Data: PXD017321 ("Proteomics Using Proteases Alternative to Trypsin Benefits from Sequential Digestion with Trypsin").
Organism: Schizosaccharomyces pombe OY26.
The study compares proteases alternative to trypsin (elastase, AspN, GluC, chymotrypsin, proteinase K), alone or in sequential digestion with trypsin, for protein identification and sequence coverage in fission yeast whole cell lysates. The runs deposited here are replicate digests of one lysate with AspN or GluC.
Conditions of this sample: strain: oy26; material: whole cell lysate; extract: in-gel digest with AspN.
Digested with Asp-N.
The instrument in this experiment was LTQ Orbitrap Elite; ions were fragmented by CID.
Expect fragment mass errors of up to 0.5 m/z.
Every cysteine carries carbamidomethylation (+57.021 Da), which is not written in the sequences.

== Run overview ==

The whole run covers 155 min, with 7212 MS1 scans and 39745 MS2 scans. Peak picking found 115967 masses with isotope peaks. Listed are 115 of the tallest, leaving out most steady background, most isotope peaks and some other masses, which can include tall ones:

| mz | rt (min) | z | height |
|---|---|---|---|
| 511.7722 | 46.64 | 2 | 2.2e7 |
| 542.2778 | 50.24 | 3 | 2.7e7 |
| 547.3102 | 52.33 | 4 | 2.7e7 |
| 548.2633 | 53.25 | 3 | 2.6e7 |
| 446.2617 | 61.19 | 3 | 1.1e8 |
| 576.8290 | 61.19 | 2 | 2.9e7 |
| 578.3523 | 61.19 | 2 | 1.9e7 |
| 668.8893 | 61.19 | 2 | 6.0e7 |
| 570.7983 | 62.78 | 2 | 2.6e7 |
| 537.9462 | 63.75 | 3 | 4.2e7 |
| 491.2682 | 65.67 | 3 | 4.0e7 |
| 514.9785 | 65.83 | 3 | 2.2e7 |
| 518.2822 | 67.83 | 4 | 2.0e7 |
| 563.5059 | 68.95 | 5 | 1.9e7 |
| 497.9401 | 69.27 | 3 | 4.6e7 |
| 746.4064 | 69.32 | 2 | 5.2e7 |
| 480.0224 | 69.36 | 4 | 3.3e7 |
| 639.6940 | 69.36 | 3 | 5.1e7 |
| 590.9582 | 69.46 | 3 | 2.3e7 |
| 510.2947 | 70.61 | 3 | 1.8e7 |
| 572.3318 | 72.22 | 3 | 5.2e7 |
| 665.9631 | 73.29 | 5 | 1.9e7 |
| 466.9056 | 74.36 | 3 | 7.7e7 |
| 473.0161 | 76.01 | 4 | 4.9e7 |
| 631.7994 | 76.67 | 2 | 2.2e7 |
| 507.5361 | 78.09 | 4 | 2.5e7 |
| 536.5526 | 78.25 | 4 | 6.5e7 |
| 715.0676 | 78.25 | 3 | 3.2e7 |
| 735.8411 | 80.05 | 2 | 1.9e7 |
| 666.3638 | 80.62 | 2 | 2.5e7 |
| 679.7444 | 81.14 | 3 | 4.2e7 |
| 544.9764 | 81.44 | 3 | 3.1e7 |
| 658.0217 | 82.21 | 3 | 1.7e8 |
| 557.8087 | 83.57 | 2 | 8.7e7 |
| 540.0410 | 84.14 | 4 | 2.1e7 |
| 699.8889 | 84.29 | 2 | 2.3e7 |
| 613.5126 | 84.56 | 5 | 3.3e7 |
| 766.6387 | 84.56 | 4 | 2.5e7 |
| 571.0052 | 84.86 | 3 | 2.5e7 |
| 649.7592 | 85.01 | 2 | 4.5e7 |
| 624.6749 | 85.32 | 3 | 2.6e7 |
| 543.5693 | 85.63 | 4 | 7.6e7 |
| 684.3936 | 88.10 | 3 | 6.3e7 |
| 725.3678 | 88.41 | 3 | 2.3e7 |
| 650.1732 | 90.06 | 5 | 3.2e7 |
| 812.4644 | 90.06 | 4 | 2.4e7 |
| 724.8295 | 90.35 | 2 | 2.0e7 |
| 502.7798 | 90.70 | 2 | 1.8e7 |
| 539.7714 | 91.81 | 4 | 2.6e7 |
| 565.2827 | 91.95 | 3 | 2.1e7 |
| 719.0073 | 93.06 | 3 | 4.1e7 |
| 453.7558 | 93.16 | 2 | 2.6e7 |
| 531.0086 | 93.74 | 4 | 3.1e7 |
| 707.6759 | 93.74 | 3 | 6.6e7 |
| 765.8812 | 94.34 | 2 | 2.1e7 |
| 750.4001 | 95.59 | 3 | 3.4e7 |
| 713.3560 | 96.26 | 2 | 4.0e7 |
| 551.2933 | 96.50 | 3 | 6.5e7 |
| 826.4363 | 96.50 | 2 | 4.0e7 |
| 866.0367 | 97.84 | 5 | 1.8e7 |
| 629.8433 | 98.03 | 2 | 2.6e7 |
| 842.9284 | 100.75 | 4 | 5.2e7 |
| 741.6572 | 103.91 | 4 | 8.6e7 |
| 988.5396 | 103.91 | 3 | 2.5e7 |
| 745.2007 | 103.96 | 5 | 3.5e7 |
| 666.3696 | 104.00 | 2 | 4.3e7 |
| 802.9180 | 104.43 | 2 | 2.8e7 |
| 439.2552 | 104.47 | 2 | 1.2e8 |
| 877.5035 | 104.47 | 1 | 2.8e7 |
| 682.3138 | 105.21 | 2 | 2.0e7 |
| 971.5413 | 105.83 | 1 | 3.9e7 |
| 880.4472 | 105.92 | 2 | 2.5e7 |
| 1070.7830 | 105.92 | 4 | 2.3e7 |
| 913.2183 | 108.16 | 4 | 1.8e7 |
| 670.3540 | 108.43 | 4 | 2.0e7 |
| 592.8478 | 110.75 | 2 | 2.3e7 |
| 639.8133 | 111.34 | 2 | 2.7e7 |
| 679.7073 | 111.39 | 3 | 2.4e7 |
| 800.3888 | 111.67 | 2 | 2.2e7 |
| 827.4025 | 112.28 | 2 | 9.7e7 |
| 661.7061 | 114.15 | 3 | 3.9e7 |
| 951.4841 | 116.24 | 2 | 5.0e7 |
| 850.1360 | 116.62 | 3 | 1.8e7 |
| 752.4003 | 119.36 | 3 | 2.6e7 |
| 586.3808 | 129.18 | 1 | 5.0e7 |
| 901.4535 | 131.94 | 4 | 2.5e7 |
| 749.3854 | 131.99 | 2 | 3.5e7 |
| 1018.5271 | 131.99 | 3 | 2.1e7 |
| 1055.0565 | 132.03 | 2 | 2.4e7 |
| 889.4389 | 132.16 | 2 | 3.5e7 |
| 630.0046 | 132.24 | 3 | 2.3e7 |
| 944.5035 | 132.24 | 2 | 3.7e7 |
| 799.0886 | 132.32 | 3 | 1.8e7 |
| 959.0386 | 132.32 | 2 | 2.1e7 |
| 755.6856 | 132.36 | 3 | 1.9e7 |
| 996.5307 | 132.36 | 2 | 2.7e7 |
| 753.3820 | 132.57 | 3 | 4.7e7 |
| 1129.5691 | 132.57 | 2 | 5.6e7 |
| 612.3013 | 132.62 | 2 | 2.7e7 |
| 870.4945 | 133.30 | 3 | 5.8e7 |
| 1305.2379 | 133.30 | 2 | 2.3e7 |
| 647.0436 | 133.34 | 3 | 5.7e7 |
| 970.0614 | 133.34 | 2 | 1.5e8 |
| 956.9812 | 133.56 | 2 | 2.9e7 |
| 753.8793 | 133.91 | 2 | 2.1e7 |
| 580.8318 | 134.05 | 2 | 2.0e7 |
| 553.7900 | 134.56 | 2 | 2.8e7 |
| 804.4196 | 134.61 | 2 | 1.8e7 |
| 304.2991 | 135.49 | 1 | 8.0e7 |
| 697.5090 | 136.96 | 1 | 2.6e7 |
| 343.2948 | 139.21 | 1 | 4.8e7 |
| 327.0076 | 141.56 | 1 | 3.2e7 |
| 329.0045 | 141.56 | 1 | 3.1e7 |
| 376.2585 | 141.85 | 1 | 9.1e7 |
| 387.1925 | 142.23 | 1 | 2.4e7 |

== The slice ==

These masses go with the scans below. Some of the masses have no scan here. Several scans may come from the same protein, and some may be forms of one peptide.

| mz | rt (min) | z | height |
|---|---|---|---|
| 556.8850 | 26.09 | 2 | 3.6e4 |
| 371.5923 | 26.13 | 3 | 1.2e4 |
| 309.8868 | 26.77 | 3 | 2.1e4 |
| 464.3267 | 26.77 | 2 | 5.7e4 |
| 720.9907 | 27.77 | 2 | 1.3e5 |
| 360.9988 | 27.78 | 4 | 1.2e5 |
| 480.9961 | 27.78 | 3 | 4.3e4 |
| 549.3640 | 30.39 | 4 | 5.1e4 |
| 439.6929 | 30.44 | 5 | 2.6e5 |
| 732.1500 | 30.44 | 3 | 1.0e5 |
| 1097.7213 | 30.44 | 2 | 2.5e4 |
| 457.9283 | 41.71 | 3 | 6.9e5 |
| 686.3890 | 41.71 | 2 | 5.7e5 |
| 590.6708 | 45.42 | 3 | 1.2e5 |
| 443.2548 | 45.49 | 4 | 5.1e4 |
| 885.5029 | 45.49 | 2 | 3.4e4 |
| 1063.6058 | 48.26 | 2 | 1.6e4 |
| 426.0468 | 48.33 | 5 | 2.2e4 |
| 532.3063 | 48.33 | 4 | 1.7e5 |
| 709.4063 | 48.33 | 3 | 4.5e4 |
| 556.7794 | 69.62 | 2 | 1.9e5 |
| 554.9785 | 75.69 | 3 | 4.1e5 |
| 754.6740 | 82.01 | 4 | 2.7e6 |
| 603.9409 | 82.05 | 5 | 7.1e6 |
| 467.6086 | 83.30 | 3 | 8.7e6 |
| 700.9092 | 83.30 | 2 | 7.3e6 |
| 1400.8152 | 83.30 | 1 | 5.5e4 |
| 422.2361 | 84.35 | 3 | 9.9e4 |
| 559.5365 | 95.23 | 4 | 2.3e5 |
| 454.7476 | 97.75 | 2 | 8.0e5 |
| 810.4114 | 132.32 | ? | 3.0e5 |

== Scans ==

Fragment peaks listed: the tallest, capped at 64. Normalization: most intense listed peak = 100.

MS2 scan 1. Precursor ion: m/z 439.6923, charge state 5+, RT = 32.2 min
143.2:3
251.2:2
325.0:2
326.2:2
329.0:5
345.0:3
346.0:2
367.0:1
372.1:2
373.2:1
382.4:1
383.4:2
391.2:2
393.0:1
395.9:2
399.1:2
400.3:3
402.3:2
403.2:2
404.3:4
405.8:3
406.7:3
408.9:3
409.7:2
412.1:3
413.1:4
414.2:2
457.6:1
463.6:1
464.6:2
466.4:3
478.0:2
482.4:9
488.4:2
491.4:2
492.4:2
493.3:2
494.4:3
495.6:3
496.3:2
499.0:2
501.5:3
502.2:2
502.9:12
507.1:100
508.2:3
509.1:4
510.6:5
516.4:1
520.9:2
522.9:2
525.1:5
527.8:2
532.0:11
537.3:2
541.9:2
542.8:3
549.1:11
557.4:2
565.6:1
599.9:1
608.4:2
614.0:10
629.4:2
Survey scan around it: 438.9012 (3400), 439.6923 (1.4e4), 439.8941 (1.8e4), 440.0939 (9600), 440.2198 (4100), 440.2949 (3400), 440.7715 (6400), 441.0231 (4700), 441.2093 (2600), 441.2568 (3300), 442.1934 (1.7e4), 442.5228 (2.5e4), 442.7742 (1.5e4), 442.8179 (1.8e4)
Assignment: AVGKNKRLSKGKKGIKKRVV - probable, 90%
From: Small ribosomal subunit protein eS1B (rps102, O94438) (or a close relative)
Peak identities: 614.0 -> y16+++, 501.5 -> y4+, 143.2 -> a2+, 541.9 -> b10++, 629.4 -> y5+

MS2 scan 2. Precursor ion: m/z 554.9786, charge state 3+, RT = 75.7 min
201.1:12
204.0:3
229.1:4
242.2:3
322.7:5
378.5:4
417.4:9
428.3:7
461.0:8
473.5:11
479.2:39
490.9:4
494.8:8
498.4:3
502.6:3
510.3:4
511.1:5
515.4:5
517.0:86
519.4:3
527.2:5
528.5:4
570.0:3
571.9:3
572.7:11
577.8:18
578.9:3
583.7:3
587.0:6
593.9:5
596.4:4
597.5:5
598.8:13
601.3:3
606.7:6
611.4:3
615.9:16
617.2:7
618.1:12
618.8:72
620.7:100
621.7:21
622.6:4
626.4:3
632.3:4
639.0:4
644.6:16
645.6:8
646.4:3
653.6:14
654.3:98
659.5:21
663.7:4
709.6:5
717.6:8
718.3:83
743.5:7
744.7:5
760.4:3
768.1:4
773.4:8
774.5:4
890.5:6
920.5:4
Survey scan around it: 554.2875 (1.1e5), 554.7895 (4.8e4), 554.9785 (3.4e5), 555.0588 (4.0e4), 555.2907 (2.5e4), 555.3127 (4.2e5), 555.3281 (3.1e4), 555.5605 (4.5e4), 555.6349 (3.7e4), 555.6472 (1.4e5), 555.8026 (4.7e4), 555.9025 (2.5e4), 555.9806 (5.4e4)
Assignment: DIKAPAFFEVKNVGK - probable, 90%
From: Small ribosomal subunit protein eS1B (rps102, O94438) (or a close relative)
Peak identities: 654.3 -> y12++, 517.0 -> y14+++, 718.3 -> y13++, 618.8 -> y11++, 479.2 -> y13+++, 644.6 -> y6+, 201.1 -> a2+, 417.4 -> y4+, 461.0 -> y8++, 773.4 -> y7+, 645.6 -> y6+ isotope, 743.5 -> b7+, 428.3 -> b4+, 890.5 -> b8+, 596.4 -> b6+, 229.1 -> b2+, 920.5 -> y8+, 510.3 -> b9++, 570.0 -> y10++, 204.0 -> y2+

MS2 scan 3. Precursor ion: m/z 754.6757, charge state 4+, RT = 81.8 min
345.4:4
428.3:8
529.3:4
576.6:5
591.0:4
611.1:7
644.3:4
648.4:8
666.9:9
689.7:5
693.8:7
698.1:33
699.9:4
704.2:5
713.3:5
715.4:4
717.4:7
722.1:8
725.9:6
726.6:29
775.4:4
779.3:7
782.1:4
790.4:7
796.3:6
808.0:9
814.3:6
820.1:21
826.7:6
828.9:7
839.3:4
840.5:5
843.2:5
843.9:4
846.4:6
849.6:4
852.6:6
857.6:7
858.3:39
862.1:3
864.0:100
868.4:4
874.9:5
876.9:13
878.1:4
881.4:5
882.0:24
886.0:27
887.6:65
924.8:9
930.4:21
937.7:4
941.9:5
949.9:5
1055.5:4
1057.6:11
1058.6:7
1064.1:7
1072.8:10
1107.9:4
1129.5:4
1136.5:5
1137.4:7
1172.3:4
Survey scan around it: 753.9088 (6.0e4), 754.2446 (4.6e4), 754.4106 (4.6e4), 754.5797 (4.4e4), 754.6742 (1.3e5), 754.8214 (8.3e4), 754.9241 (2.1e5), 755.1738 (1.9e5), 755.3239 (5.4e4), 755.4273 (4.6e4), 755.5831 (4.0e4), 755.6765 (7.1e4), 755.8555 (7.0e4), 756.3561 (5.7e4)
Assignment: DIKAPAFFEVKNVGKTLVNRTAGLKNAN - confident, 99%
From: Small ribosomal subunit protein eS1B (rps102, O94438) (or a close relative)
Peak identities: 864.0 -> y24+++, 887.6 -> y25+++, 886.0 -> y17++, 930.4 -> b17++, 876.9 -> y17-H2O++ or y17-NH3++, 666.9 -> y19+++, 1137.4 -> y21++

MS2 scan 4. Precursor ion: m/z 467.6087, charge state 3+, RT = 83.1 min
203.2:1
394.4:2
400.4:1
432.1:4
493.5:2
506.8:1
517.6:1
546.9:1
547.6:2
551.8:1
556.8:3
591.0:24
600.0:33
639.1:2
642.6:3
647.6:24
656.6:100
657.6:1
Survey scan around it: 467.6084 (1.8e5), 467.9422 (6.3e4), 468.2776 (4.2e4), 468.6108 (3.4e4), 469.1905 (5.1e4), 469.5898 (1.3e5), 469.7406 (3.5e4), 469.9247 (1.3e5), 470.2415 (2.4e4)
Assignment: DSLKGRILEVSLA - confident, 99%
From: Small ribosomal subunit protein eS1B (rps102, O94438) (or a close relative)
Peak identities: 656.6 -> b12++, 600.0 -> y11++ or b11++, 591.0 -> b11-H2O++ or y11-H2O++, 647.6 -> b12-H2O++, 556.8 -> b10++, 547.6 -> b10-H2O++

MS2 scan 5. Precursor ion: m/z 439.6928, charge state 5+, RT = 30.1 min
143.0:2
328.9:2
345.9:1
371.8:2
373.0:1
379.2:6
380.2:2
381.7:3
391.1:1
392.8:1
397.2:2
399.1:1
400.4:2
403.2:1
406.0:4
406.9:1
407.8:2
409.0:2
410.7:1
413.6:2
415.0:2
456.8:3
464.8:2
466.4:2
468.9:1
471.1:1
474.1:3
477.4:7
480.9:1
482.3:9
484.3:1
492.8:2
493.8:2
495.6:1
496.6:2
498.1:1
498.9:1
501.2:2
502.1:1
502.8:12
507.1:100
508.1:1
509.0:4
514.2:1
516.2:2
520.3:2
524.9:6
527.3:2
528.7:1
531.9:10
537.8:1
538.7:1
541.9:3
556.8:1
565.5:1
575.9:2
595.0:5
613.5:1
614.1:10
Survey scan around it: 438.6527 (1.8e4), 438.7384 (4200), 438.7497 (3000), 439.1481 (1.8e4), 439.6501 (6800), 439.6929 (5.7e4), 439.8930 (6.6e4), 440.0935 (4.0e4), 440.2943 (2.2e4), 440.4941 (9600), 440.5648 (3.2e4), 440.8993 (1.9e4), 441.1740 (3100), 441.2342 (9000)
The same precursor as scan 1, but 2 min earlier. Recurring here: that scan's b10++, y4+ and y16+++.
Assignment: AVGKNKRLSKGKKGIKKRVV - probable, 90%
From: Small ribosomal subunit protein eS1B (rps102, O94438) (or a close relative)
Peak identities: 614.1 -> y16+++, 541.9 -> b10++, 501.2 -> y4+

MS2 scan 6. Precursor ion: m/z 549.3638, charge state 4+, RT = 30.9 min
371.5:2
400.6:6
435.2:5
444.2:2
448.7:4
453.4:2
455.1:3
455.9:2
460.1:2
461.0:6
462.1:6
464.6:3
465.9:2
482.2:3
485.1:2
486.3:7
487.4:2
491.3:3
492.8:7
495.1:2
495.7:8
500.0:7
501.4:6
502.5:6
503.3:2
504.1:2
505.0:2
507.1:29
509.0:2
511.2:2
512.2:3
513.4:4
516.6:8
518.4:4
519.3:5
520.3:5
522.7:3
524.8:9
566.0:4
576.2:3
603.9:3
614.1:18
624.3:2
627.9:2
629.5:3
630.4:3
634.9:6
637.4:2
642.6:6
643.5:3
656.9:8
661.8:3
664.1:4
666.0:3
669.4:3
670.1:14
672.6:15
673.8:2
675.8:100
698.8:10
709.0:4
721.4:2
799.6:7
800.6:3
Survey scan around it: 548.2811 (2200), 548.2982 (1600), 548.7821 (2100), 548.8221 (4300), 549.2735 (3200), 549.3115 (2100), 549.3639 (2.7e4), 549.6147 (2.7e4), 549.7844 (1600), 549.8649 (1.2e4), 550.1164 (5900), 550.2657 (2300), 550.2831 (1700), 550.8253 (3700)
Same neutral mass as scan 1, in a different charge state. Recurring here: scan 1's y4+, y5+ and y16+++.
Assignment: AVGKNKRLSKGKKGIKKRVV - confident, 99%
From: Small ribosomal subunit protein eS1B (rps102, O94438) (or a close relative)
Peak identities: 675.8 -> y18+++, 614.1 -> y16+++, 698.8 -> b13++, 799.6 -> y7+, 501.4 -> y4+, 629.5 -> y5+, 800.6 -> y7+ isotope

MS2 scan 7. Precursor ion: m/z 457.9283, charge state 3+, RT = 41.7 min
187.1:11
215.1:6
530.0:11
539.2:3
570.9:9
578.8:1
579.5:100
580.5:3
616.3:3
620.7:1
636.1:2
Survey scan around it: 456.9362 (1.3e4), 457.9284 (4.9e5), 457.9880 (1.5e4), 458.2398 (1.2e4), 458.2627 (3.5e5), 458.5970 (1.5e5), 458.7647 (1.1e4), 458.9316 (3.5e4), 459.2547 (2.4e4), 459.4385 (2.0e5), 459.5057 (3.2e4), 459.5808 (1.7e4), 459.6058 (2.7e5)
Assignment: TLVNRTAGLKNAN - probable, 90%
From: Small ribosomal subunit protein eS1B (rps102, O94438) (or a close relative)
Peak identities: 579.5 -> y11++, 187.1 -> a2+ or y2-NH3+, 530.0 -> y10++, 215.1 -> b2+, 616.3 -> y6+

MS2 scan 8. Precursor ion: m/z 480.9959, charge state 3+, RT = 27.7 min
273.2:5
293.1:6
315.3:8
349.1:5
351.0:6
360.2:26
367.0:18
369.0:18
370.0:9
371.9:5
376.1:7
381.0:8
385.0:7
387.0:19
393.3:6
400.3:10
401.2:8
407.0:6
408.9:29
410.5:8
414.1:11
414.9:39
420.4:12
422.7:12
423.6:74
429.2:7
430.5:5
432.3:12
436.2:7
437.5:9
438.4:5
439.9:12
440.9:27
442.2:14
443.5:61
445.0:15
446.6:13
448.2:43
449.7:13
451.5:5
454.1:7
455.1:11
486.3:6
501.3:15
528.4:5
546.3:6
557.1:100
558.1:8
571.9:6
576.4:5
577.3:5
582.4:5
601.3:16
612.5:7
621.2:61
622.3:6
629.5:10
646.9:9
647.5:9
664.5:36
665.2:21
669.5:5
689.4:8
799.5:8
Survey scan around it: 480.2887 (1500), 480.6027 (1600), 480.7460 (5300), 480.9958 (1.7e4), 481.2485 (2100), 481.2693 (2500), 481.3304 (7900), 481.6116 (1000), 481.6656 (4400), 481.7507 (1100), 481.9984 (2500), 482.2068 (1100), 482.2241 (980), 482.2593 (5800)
Relative to scan 6, the neutral mass is about 753.46 Da lighter. Recurring here: that scan's y4+, y5+ and y7+.
Assignment: LSKGKKGIKKRVV - confident, 99%
From: Small ribosomal subunit protein eS1B (rps102, O94438) (or a close relative)
Peak identities: 557.1 -> y10++, 443.5 -> y12+++, 621.2 -> y11++, 664.5 -> y12++, 501.3 -> y4+, 442.2 -> b12+++, 629.5 -> y5+, 400.3 -> y7++, 799.5 -> y7+, 315.3 -> y5++, 528.4 -> y9++

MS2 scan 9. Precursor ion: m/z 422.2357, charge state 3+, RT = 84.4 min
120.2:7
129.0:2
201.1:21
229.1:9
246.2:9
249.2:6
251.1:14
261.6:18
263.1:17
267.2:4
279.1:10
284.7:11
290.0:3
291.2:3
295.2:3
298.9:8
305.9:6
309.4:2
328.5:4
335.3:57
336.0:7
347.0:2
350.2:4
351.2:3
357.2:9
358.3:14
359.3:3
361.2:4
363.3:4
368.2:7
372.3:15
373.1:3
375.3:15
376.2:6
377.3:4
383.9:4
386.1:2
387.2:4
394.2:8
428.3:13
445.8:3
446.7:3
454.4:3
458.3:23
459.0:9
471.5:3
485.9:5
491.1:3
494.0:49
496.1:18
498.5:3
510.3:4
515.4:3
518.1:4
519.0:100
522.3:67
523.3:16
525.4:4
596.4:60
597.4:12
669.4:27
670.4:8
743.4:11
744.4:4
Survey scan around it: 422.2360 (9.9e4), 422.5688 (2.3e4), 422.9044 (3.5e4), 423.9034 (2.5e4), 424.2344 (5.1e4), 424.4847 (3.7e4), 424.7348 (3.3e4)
Compared with scan 2, this peptide measures about 398.23 Da lighter. The peaks in common include scan 2's b2+, b4+, b6+ and b7+. Moved by the same mass, divided by the ion's charge: that scan's y6+ to 246.2 (y2+ here), y7+ to 375.3 (y3+ here), y8+ to 522.3 (y4+ here), y8++ to 261.6 (y4++ here), y13++ to 519.0 (y9++ here).
Assignment: DIKAPAFFEVK - confident, 99%
From: Small ribosomal subunit protein eS1B (rps102, O94438) (or a close relative)
Peak identities: 519.0 -> y9++, 522.3 -> y4+, 596.4 -> b6+, 335.3 -> y5++, 669.4 -> y5+, 201.1 -> a2+, 261.6 -> y4++, 263.1 -> b5++, 523.3 -> y4+ isotope, 375.3 -> y3+, 372.3 -> b7++, 358.3 -> y3-NH3+, 428.3 -> b4+, 597.4 -> b6+ isotope, 743.4 -> b7+, 357.2 -> b3+, 246.2 -> y2+, 229.1 -> b2+, 670.4 -> y5+ isotope, 298.9 -> b6++, 120.2 -> Imm-F, 525.4 -> b5+, 744.4 -> b7+ isotope, 359.3 -> y3-NH3+ isotope

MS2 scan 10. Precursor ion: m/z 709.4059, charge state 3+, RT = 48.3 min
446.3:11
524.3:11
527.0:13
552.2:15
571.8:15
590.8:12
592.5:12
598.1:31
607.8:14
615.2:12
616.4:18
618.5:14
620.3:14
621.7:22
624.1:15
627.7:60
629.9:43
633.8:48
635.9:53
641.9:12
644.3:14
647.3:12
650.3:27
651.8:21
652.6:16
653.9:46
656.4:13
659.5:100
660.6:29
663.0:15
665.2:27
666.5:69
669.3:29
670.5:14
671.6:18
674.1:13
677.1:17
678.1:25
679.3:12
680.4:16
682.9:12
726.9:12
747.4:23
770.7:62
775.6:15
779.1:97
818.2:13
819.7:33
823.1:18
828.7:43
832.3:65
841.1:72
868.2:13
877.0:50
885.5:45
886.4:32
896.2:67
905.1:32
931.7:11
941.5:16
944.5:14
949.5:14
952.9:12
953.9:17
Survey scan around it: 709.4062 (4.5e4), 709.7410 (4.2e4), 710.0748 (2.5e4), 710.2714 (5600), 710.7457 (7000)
Assignment: EVKNVGKTLVNRTAGLKNAN - confident, 99%
From: Small ribosomal subunit protein eS1B (rps102, O94438) (or a close relative)
Peak identities: 779.1 -> y15++, 841.1 -> b16++, 666.5 -> y19+++, 635.9 -> y12++, 885.5 -> y17++, 828.7 -> y16++, 905.1 -> b17++, 616.4 -> y6+, 944.5 -> y9+, 949.5 -> y18++, 446.3 -> y4+

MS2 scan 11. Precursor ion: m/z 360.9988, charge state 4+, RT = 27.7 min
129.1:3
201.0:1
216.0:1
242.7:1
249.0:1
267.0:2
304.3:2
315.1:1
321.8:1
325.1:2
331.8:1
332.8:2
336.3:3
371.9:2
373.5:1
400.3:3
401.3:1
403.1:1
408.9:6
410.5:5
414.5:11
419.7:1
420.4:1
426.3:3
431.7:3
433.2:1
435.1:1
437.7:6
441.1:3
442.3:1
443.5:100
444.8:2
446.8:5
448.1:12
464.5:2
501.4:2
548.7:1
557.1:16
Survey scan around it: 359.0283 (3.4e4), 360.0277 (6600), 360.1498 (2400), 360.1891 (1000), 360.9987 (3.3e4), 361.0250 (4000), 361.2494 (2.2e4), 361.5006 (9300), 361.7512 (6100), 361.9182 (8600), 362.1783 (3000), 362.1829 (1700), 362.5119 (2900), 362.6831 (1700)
The same neutral mass as scan 8, in a different charge state and at about the same time. The peaks in common include that scan's y7++, y10++ and y12+++.
Assignment: LSKGKKGIKKRVV - confident, 99%
From: Small ribosomal subunit protein eS1B (rps102, O94438) (or a close relative)
Peak identities: 443.5 -> y12+++, 557.1 -> y10++, 414.5 -> y11+++, 400.3 -> y7++, 464.5 -> y8++

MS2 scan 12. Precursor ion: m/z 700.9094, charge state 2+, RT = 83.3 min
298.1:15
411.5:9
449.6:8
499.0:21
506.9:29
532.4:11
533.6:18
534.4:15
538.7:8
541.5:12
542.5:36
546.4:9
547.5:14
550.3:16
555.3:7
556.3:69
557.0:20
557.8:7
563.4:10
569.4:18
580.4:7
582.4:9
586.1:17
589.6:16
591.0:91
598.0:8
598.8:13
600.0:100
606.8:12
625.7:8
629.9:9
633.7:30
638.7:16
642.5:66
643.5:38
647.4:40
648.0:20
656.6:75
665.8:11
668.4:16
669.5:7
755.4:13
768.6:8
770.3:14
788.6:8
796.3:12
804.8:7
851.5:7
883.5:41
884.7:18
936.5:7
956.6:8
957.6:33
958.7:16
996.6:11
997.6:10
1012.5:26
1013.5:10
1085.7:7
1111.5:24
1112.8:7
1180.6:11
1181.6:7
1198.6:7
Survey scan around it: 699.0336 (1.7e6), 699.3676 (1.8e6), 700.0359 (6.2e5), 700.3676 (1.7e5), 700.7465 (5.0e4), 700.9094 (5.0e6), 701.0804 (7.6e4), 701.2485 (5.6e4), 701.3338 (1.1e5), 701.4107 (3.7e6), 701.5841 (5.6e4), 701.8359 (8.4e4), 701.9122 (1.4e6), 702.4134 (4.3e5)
Assignment: DSLKGRILEVSLA - confident, 99%
From: Small ribosomal subunit protein eS1B (rps102, O94438) (or a close relative)
Peak identities: 600.0 -> y11++ or b11++, 591.0 -> y11-H2O++ or b11-H2O++, 656.6 -> b12++, 556.3 -> b10++, 883.5 -> b8+, 957.6 -> y9+, 506.9 -> b9++, 1012.5 -> b9+, 1111.5 -> b10+, 884.7 -> b8+ isotope, 958.7 -> y9+ isotope, 298.1 -> b3-H2O+, 770.3 -> b7+, 1180.6 -> b11-H2O+ or y11-H2O+, 1013.5 -> b9+ isotope, 1085.7 -> y10+

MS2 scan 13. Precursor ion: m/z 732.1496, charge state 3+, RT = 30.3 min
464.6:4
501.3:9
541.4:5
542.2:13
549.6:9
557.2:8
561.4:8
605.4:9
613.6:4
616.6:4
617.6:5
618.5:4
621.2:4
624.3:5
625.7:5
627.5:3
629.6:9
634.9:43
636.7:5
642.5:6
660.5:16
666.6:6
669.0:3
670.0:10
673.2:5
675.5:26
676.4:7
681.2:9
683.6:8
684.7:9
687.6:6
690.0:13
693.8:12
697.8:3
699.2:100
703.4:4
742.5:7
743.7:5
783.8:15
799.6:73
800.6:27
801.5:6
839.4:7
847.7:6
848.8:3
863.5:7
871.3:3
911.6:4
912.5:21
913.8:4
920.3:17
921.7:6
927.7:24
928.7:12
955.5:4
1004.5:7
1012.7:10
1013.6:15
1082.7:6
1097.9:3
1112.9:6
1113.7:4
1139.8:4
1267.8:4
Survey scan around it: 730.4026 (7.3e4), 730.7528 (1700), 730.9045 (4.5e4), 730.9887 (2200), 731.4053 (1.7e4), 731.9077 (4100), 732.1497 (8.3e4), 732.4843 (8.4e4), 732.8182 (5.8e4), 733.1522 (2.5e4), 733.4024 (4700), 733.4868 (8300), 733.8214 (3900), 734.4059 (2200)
Same neutral mass as scan 6, at another charge. Shared peaks include scan 6's y4+, y5+, y7+ and y18+++.
Assignment: AVGKNKRLSKGKKGIKKRVV - confident, 99%
From: Small ribosomal subunit protein eS1B (rps102, O94438) (or a close relative)
Peak identities: 799.6 -> y7+, 634.9 -> b12++, 800.6 -> y7+ isotope, 675.5 -> y18+++, 927.7 -> y8+, 920.3 -> y16++, 660.5 -> b18+++, 783.8 -> b15++, 542.2 -> b10++, 928.7 -> y8+ isotope, 1012.7 -> y18++, 629.6 -> y5+, 501.3 -> y4+, 557.2 -> y10++, 742.5 -> y6+, 1082.7 -> b10+, 847.7 -> b16++, 1112.9 -> y10+, 1267.8 -> b12+, 1113.7 -> y10+ isotope, 621.2 -> y11++, 1139.8 -> b11+

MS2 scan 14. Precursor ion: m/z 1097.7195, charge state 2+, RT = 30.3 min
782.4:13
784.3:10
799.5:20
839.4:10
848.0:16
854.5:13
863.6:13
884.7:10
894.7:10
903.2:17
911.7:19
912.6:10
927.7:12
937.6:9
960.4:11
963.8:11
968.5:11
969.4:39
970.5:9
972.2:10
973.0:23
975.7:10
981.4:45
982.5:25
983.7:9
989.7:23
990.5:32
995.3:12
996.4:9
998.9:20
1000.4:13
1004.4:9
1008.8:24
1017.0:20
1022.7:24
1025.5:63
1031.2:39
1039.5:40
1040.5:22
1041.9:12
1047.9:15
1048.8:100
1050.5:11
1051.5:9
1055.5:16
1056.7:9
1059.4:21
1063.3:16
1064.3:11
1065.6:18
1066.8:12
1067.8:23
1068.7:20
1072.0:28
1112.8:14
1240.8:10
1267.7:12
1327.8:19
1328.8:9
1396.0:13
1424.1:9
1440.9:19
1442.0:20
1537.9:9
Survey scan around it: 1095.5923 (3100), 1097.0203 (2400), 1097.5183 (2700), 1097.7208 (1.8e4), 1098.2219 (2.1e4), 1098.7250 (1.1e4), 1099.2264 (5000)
Same neutral mass as scan 13, at another charge and at about the same time. Recurring here: scan 13's b12+, y7+, y8+ and y10+.
Assignment: AVGKNKRLSKGKKGIKKRVV - confident, 99%
From: Small ribosomal subunit protein eS1B (rps102, O94438) (or a close relative)
Peak identities: 1039.5 -> b19++, 1442.0 -> y13+ isotope, 799.5 -> y7+, 1440.9 -> y13+, 1327.8 -> y12+, 1065.6 -> b10-NH3+, 1055.5 -> y9+, 1112.8 -> y10+, 782.4 -> y7-NH3+, 1066.8 -> b10-NH3+ isotope, 927.7 -> y8+, 1267.7 -> b12+, 839.4 -> a8+, 1240.8 -> y11+, 1056.7 -> y9+ isotope, 1328.8 -> y12+ isotope, 937.6 -> b9-NH3+

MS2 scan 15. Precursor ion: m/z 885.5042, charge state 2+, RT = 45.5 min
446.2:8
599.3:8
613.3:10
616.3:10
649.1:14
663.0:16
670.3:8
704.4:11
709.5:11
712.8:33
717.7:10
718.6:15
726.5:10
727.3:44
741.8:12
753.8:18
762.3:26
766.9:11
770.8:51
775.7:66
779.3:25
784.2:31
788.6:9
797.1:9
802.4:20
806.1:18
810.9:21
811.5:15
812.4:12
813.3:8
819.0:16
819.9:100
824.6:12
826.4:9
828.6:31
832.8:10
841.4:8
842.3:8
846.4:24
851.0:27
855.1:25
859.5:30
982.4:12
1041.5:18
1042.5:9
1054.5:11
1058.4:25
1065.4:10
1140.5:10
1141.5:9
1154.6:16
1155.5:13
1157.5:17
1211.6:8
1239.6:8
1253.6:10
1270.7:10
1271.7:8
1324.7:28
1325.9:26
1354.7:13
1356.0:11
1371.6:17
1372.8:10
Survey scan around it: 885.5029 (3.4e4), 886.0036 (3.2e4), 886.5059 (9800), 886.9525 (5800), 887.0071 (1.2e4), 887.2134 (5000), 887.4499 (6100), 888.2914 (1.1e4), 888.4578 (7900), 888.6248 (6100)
Compared with scan 10, the neutral mass is about 356.20 Da lighter. Recurring here: that scan's y4+, y6+ and y16++. Moved by the same mass, divided by the ion's charge: that scan's b17++ to 727.3 (b14++ here).
Assignment: NVGKTLVNRTAGLKNAN - confident, 99%
From: Small ribosomal subunit protein eS1B (rps102, O94438) (or a close relative)
Peak identities: 819.9 -> b16++ or y16-H2O++, 727.3 -> b14++, 784.2 -> b15++, 828.6 -> y16++, 1324.7 -> b13+, 1325.9 -> b13+ isotope, 1058.4 -> y10+, 1041.5 -> y10-NH3+, 1157.5 -> y11+, 1371.6 -> y13+, 1154.6 -> b11+, 1155.5 -> b11+ isotope, 1354.7 -> y13-NH3+, 982.4 -> b9+, 1270.7 -> y12+, 616.3 -> y6+, 613.3 -> b6+, 1372.8 -> y13+ isotope, 1253.6 -> y12-NH3+, 1042.5 -> y10-NH3+ isotope, 826.4 -> b8+, 1211.6 -> b12+, 670.3 -> y7-NH3+, 446.2 -> y4+, 1271.7 -> y12+ isotope

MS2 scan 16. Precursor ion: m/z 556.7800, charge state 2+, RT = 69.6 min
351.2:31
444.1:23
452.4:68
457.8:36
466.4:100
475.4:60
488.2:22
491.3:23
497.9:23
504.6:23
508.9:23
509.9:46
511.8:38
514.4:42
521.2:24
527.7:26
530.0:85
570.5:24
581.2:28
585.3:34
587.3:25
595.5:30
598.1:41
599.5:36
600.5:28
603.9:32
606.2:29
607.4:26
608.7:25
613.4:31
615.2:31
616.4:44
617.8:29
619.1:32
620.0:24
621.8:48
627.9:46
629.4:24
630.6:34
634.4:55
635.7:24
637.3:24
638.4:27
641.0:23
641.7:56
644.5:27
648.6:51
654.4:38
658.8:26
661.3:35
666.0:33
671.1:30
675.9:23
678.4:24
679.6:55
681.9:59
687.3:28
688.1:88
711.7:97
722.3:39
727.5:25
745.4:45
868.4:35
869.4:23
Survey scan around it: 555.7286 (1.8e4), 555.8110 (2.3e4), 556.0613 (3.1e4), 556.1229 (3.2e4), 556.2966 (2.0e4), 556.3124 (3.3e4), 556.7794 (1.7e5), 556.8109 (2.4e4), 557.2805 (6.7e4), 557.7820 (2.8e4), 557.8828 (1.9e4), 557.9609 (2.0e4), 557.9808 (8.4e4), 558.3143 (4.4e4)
Assignment: PFSRKEWY - likely, 80%
From: Small ribosomal subunit protein eS1B (rps102, O94438), if the peptide is right
Peak identities: 745.4 -> b6+, 616.4 -> b5+, 868.4 -> y6+, 869.4 -> y6+ isotope, 488.2 -> b4+

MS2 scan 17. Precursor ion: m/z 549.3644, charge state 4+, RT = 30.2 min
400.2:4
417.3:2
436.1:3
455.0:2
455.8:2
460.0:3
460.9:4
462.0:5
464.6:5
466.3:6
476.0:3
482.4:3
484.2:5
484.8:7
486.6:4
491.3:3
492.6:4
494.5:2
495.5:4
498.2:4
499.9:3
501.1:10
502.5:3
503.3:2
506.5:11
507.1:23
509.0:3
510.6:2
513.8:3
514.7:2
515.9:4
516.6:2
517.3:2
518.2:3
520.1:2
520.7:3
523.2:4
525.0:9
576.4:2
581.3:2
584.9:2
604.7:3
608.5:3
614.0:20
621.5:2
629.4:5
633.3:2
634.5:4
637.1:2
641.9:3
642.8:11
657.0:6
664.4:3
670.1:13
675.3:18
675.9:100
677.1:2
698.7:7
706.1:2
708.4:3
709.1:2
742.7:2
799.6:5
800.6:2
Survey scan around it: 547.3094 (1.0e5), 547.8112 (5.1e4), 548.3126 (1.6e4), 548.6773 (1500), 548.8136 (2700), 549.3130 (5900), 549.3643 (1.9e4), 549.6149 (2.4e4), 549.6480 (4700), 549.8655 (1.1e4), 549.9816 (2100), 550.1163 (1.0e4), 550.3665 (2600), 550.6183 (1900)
The same neutral mass as scan 13, in a different charge state and at about the same time. Shared peaks include scan 13's y4+, y5+ and y18+++.
Assignment: AVGKNKRLSKGKKGIKKRVV - confident, 99%
From: Small ribosomal subunit protein eS1B (rps102, O94438) (or a close relative)
Peak identities: 675.9 -> y18+++, 614.0 -> y16+++, 501.1 -> y4+, 629.4 -> y5+

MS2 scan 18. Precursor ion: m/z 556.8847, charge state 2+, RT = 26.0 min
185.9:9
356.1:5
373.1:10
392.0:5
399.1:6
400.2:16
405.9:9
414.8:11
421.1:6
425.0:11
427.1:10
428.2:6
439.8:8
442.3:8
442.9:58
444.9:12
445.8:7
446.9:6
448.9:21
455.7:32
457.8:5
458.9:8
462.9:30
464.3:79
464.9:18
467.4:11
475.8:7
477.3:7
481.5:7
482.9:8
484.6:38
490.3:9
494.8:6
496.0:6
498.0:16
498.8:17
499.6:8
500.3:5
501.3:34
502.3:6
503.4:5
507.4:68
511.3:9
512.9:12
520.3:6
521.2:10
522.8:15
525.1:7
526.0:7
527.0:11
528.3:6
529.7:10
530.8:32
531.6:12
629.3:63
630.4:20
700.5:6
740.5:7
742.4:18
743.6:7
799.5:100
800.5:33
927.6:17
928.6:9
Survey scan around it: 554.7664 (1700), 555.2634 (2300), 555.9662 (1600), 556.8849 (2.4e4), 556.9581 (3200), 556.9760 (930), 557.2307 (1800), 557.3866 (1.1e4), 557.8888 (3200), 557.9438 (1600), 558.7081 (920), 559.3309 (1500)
Relative to scan 8, the neutral mass is about 328.21 Da lighter. The peaks in common include that scan's y4+, y5+, y7+ and y7++.
Assignment: GKKGIKKRVV - confident, 99%
From: Small ribosomal subunit protein eS1B (rps102, O94438) (or a close relative)
Peak identities: 799.5 -> y7+, 464.3 -> y8++, 629.3 -> y5+, 501.3 -> y4+, 800.5 -> y7+ isotope, 448.9 -> b8++, 630.4 -> y5+ isotope, 742.4 -> y6+, 927.6 -> y8+, 400.2 -> y7++, 373.1 -> y3+, 928.6 -> y8+ isotope, 740.5 -> b7+, 743.6 -> y6+ isotope, 502.3 -> y4+ isotope, 356.1 -> y3-NH3+

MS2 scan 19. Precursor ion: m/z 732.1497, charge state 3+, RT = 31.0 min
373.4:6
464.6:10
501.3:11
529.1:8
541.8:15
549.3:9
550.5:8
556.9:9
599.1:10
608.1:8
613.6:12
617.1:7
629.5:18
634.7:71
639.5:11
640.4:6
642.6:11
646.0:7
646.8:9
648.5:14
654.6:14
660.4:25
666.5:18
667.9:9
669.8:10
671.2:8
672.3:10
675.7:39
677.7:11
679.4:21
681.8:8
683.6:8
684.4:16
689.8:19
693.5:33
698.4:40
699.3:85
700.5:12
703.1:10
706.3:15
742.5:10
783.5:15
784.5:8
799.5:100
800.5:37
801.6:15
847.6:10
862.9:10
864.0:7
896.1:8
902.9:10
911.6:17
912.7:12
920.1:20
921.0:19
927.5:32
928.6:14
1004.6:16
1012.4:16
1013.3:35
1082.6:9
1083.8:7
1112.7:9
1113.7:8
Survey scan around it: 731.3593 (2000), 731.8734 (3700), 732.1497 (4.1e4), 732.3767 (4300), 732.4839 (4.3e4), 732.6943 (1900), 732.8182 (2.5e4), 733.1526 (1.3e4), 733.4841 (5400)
The same precursor as scan 13. Shared peaks include scan 13's y5+, y6+, y7+, y8+, y10+, y10++, y16++ and y18+++.
Assignment: AVGKNKRLSKGKKGIKKRVV - confident, 99%
From: Small ribosomal subunit protein eS1B (rps102, O94438) (or a close relative)
Peak identities: 799.5 -> y7+, 634.7 -> b12++, 698.4 -> b13++, 675.7 -> y18+++, 800.5 -> y7+ isotope, 693.5 -> b19+++, 927.5 -> y8+, 920.1 -> y16++, 629.5 -> y5+, 783.5 -> b15++, 541.8 -> b10++, 928.6 -> y8+ isotope, 501.3 -> y4+, 847.6 -> b16++, 742.5 -> y6+, 862.9 -> y15++, 556.9 -> y10++, 1082.6 -> b10+, 1112.7 -> y10+, 1113.7 -> y10+ isotope, 1083.8 -> b10+ isotope, 373.4 -> y3+

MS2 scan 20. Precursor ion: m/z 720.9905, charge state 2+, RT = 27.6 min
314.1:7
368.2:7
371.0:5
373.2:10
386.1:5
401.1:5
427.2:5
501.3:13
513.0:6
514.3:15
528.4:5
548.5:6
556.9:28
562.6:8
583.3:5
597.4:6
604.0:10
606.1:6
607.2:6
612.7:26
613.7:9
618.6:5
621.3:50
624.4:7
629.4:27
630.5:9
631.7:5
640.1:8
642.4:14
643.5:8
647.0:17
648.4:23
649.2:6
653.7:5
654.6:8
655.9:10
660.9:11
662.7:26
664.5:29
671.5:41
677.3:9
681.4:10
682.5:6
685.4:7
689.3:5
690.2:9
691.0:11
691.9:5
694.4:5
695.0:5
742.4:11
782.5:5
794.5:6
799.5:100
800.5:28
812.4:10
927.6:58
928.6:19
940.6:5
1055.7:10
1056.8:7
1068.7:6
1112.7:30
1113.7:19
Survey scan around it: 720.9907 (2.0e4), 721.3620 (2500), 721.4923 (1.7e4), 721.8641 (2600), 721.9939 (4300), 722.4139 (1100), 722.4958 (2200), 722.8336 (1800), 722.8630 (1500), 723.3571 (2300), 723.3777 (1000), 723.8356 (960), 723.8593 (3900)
The same neutral mass as scan 8, in a different charge state and at about the same time. Shared peaks include that scan's y4+, y5+, y7+, y9++, y10++, y11++ and y12++.
Assignment: LSKGKKGIKKRVV - confident, 99%
From: Small ribosomal subunit protein eS1B (rps102, O94438) (or a close relative)
Peak identities: 799.5 -> y7+, 927.6 -> y8+, 621.3 -> y11++, 1112.7 -> y10+, 664.5 -> y12++, 556.9 -> y10++, 800.5 -> y7+ isotope, 629.4 -> y5+, 928.6 -> y8+ isotope, 1113.7 -> y10+ isotope, 514.3 -> b5+, 642.4 -> b6+, 501.3 -> y4+, 742.4 -> y6+, 681.4 -> b7-H2O+, 812.4 -> b8+, 373.2 -> y3+, 1055.7 -> y9+, 630.5 -> y5+ isotope, 1056.8 -> y9+ isotope, 368.2 -> b4-H2O+, 624.4 -> b6-H2O+, 682.5 -> b7-H2O+ isotope, 1068.7 -> b10+, 794.5 -> b8-H2O+, 386.1 -> b4+, 940.6 -> b9+, 782.5 -> y7-NH3+, 528.4 -> y9++

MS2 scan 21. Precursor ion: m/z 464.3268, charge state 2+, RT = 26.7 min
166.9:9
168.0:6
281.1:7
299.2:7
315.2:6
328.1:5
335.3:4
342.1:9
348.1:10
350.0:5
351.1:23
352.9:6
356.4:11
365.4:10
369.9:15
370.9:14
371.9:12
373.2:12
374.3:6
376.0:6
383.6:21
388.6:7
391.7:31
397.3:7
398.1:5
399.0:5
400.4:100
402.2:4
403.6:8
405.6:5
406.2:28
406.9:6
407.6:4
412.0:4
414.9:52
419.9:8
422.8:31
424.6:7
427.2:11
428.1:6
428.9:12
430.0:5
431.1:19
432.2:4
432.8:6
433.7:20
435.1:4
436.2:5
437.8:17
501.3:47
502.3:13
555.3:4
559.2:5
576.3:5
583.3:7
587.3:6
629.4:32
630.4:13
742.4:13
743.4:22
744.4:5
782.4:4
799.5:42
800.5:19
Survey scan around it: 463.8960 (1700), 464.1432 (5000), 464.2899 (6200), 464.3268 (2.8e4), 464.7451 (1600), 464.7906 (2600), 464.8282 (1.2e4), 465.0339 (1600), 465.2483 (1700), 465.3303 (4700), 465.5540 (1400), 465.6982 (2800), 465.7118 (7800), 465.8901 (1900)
Relative to scan 18, the neutral mass is about 185.12 Da lighter. Recurring here: that scan's y3+, y4+, y5+, y6+, y7+ and y7++. Shifted by that mass, divided by the ion's charge: scan 18's b7+ to 555.3 (b5+ here), b8++ to 356.4 (b6++ here).
Assignment: KGIKKRVV - confident, 99%
From: Small ribosomal subunit protein eS1B (rps102, O94438) (or a close relative)
Peak identities: 400.4 -> y7++, 501.3 -> y4+, 799.5 -> y7+, 629.4 -> y5+, 800.5 -> y7+ isotope, 630.4 -> y5+ isotope, 502.3 -> y4+ isotope, 742.4 -> y6+, 373.2 -> y3+, 356.4 -> b6++, 427.2 -> b4+, 299.2 -> b3+, 281.1 -> b3-H2O+, 315.2 -> y5++, 555.3 -> b5+

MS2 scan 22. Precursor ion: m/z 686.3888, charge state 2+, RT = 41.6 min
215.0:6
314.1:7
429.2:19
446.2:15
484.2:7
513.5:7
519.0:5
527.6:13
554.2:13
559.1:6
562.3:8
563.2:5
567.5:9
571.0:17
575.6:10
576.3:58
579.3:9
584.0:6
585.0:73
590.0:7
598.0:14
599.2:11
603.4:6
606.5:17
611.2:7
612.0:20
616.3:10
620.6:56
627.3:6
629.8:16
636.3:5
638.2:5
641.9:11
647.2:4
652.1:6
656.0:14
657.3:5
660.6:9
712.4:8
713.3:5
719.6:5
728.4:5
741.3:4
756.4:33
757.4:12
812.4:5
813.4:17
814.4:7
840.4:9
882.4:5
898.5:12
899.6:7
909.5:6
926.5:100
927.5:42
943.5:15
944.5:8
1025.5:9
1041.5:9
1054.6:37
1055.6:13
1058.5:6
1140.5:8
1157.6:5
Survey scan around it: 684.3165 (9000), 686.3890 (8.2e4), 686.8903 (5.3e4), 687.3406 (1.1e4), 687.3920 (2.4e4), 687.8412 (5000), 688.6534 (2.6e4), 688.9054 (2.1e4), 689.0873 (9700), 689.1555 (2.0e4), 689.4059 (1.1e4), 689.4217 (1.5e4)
Same neutral mass as scan 7, in a different charge state and at about the same time. Recurring here: scan 7's b2+, y6+ and y11++.
Assignment: TLVNRTAGLKNAN - confident, 99%
From: Small ribosomal subunit protein eS1B (rps102, O94438) (or a close relative)
Peak identities: 926.5 -> b9+, 585.0 -> b11++, 620.6 -> b12++, 927.5 -> b9+ isotope, 1054.6 -> b10+, 756.4 -> b7+, 429.2 -> y4-NH3+, 813.4 -> b8+, 446.2 -> y4+, 1055.6 -> b10+ isotope, 757.4 -> b7+ isotope, 898.5 -> a9+, 616.3 -> y6+, 579.3 -> y11++, 1041.5 -> y10-NH3+, 1140.5 -> y11-NH3+, 314.1 -> b3+, 814.4 -> b8+ isotope, 1058.5 -> y10+, 909.5 -> b9-NH3+, 215.0 -> b2+, 1157.6 -> y11+, 728.4 -> a7+, 657.3 -> a6+

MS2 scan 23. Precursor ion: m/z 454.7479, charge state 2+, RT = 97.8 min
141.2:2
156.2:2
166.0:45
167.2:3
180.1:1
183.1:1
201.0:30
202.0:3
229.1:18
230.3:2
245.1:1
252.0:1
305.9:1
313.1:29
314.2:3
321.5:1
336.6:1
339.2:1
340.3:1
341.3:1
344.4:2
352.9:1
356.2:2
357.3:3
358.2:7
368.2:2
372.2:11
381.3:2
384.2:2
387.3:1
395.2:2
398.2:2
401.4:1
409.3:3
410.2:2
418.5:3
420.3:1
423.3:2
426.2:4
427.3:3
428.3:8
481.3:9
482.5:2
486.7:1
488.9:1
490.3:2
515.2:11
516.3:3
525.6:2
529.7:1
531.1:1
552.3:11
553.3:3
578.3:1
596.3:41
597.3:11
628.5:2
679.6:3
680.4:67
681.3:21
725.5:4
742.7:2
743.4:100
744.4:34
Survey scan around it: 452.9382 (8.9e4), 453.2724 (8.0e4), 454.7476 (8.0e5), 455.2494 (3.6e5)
Against scan 9, this peptide measures about 356.20 Da lighter. Shared peaks include that scan's b2+, b3+, b4+, b6+, b7+ and b7++. Moved by the same mass: that scan's y4+ to 166.0 (y1+ here), y5+ to 313.1 (y2+ here).
Assignment: DIKAPAFF - confident, 99%
From: Small ribosomal subunit protein eS1B (rps102, O94438) (or a close relative)
Peak identities: 743.4 -> b7+, 680.4 -> y6+, 166.0 -> y1+, 596.3 -> b6+, 744.4 -> b7+ isotope, 201.0 -> a2+, 313.1 -> y2+, 681.3 -> y6+ isotope, 229.1 -> b2+, 597.3 -> b6+ isotope, 552.3 -> y5+, 372.2 -> b7++, 481.3 -> y4+, 428.3 -> b4+, 725.5 -> b7-H2O+, 553.3 -> y5+ isotope, 357.3 -> b3+, 482.5 -> y4+ isotope

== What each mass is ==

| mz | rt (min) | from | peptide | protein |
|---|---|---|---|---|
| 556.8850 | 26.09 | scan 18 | GKKGIKKRVV | rps102 (or a close relative) |
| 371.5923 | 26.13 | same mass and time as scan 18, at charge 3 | GKKGIKKRVV | rps102 (or a close relative) |
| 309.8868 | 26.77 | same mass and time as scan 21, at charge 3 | KGIKKRVV | rps102 (or a close relative) |
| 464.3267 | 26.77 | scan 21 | KGIKKRVV | rps102 (or a close relative) |
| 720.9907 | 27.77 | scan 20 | LSKGKKGIKKRVV | rps102 (or a close relative) |
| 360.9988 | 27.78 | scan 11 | LSKGKKGIKKRVV | rps102 (or a close relative) |
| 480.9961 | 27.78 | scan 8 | LSKGKKGIKKRVV | rps102 (or a close relative) |
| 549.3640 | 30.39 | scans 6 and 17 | AVGKNKRLSKGKKGIKKRVV | rps102 (or a close relative) |
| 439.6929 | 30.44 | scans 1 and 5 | AVGKNKRLSKGKKGIKKRVV | rps102 (or a close relative) |
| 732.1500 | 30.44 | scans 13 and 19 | AVGKNKRLSKGKKGIKKRVV | rps102 (or a close relative) |
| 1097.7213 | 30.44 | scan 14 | AVGKNKRLSKGKKGIKKRVV | rps102 (or a close relative) |
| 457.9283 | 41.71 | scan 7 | TLVNRTAGLKNAN | rps102 (or a close relative) |
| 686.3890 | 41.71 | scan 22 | TLVNRTAGLKNAN | rps102 (or a close relative) |
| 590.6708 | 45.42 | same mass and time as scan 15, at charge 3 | NVGKTLVNRTAGLKNAN | rps102 (or a close relative) |
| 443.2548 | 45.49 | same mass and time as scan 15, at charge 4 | NVGKTLVNRTAGLKNAN | rps102 (or a close relative) |
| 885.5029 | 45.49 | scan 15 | NVGKTLVNRTAGLKNAN | rps102 (or a close relative) |
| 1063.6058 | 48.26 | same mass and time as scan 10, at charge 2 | EVKNVGKTLVNRTAGLKNAN | rps102 (or a close relative) |
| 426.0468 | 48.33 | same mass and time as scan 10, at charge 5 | EVKNVGKTLVNRTAGLKNAN | rps102 (or a close relative) |
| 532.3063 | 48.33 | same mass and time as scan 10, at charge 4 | EVKNVGKTLVNRTAGLKNAN | rps102 (or a close relative) |
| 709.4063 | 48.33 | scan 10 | EVKNVGKTLVNRTAGLKNAN | rps102 (or a close relative) |
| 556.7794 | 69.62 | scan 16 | PFSRKEWY (uncertain) | rps102, if the peptide is right |
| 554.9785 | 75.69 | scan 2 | DIKAPAFFEVKNVGK | rps102 (or a close relative) |
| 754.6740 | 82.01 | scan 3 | DIKAPAFFEVKNVGKTLVNRTAGLKNAN | rps102 (or a close relative) |
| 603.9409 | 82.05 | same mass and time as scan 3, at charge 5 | DIKAPAFFEVKNVGKTLVNRTAGLKNAN | rps102 (or a close relative) |
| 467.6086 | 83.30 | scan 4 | DSLKGRILEVSLA | rps102 (or a close relative) |
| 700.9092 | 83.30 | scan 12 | DSLKGRILEVSLA | rps102 (or a close relative) |
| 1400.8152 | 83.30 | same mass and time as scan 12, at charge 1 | DSLKGRILEVSLA | rps102 (or a close relative) |
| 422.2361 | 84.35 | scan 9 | DIKAPAFFEVK | rps102 (or a close relative) |
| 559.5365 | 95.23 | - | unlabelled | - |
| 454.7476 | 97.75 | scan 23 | DIKAPAFF | rps102 (or a close relative) |
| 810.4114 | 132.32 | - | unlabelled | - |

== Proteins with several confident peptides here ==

- Scans 1, 2, 3, 4, 5, 6, 7, 8, 9, 10, 11, 12, 13, 14, 15, 17, 18, 19, 20, 21, 22 and 23: 12 peptides of Small ribosomal subunit protein eS1B (rps102, O94438). These scans cover residues 2-21 and 31-71 of its 252 residues. Each could also come from a close relative. Scan 16 may belong here too.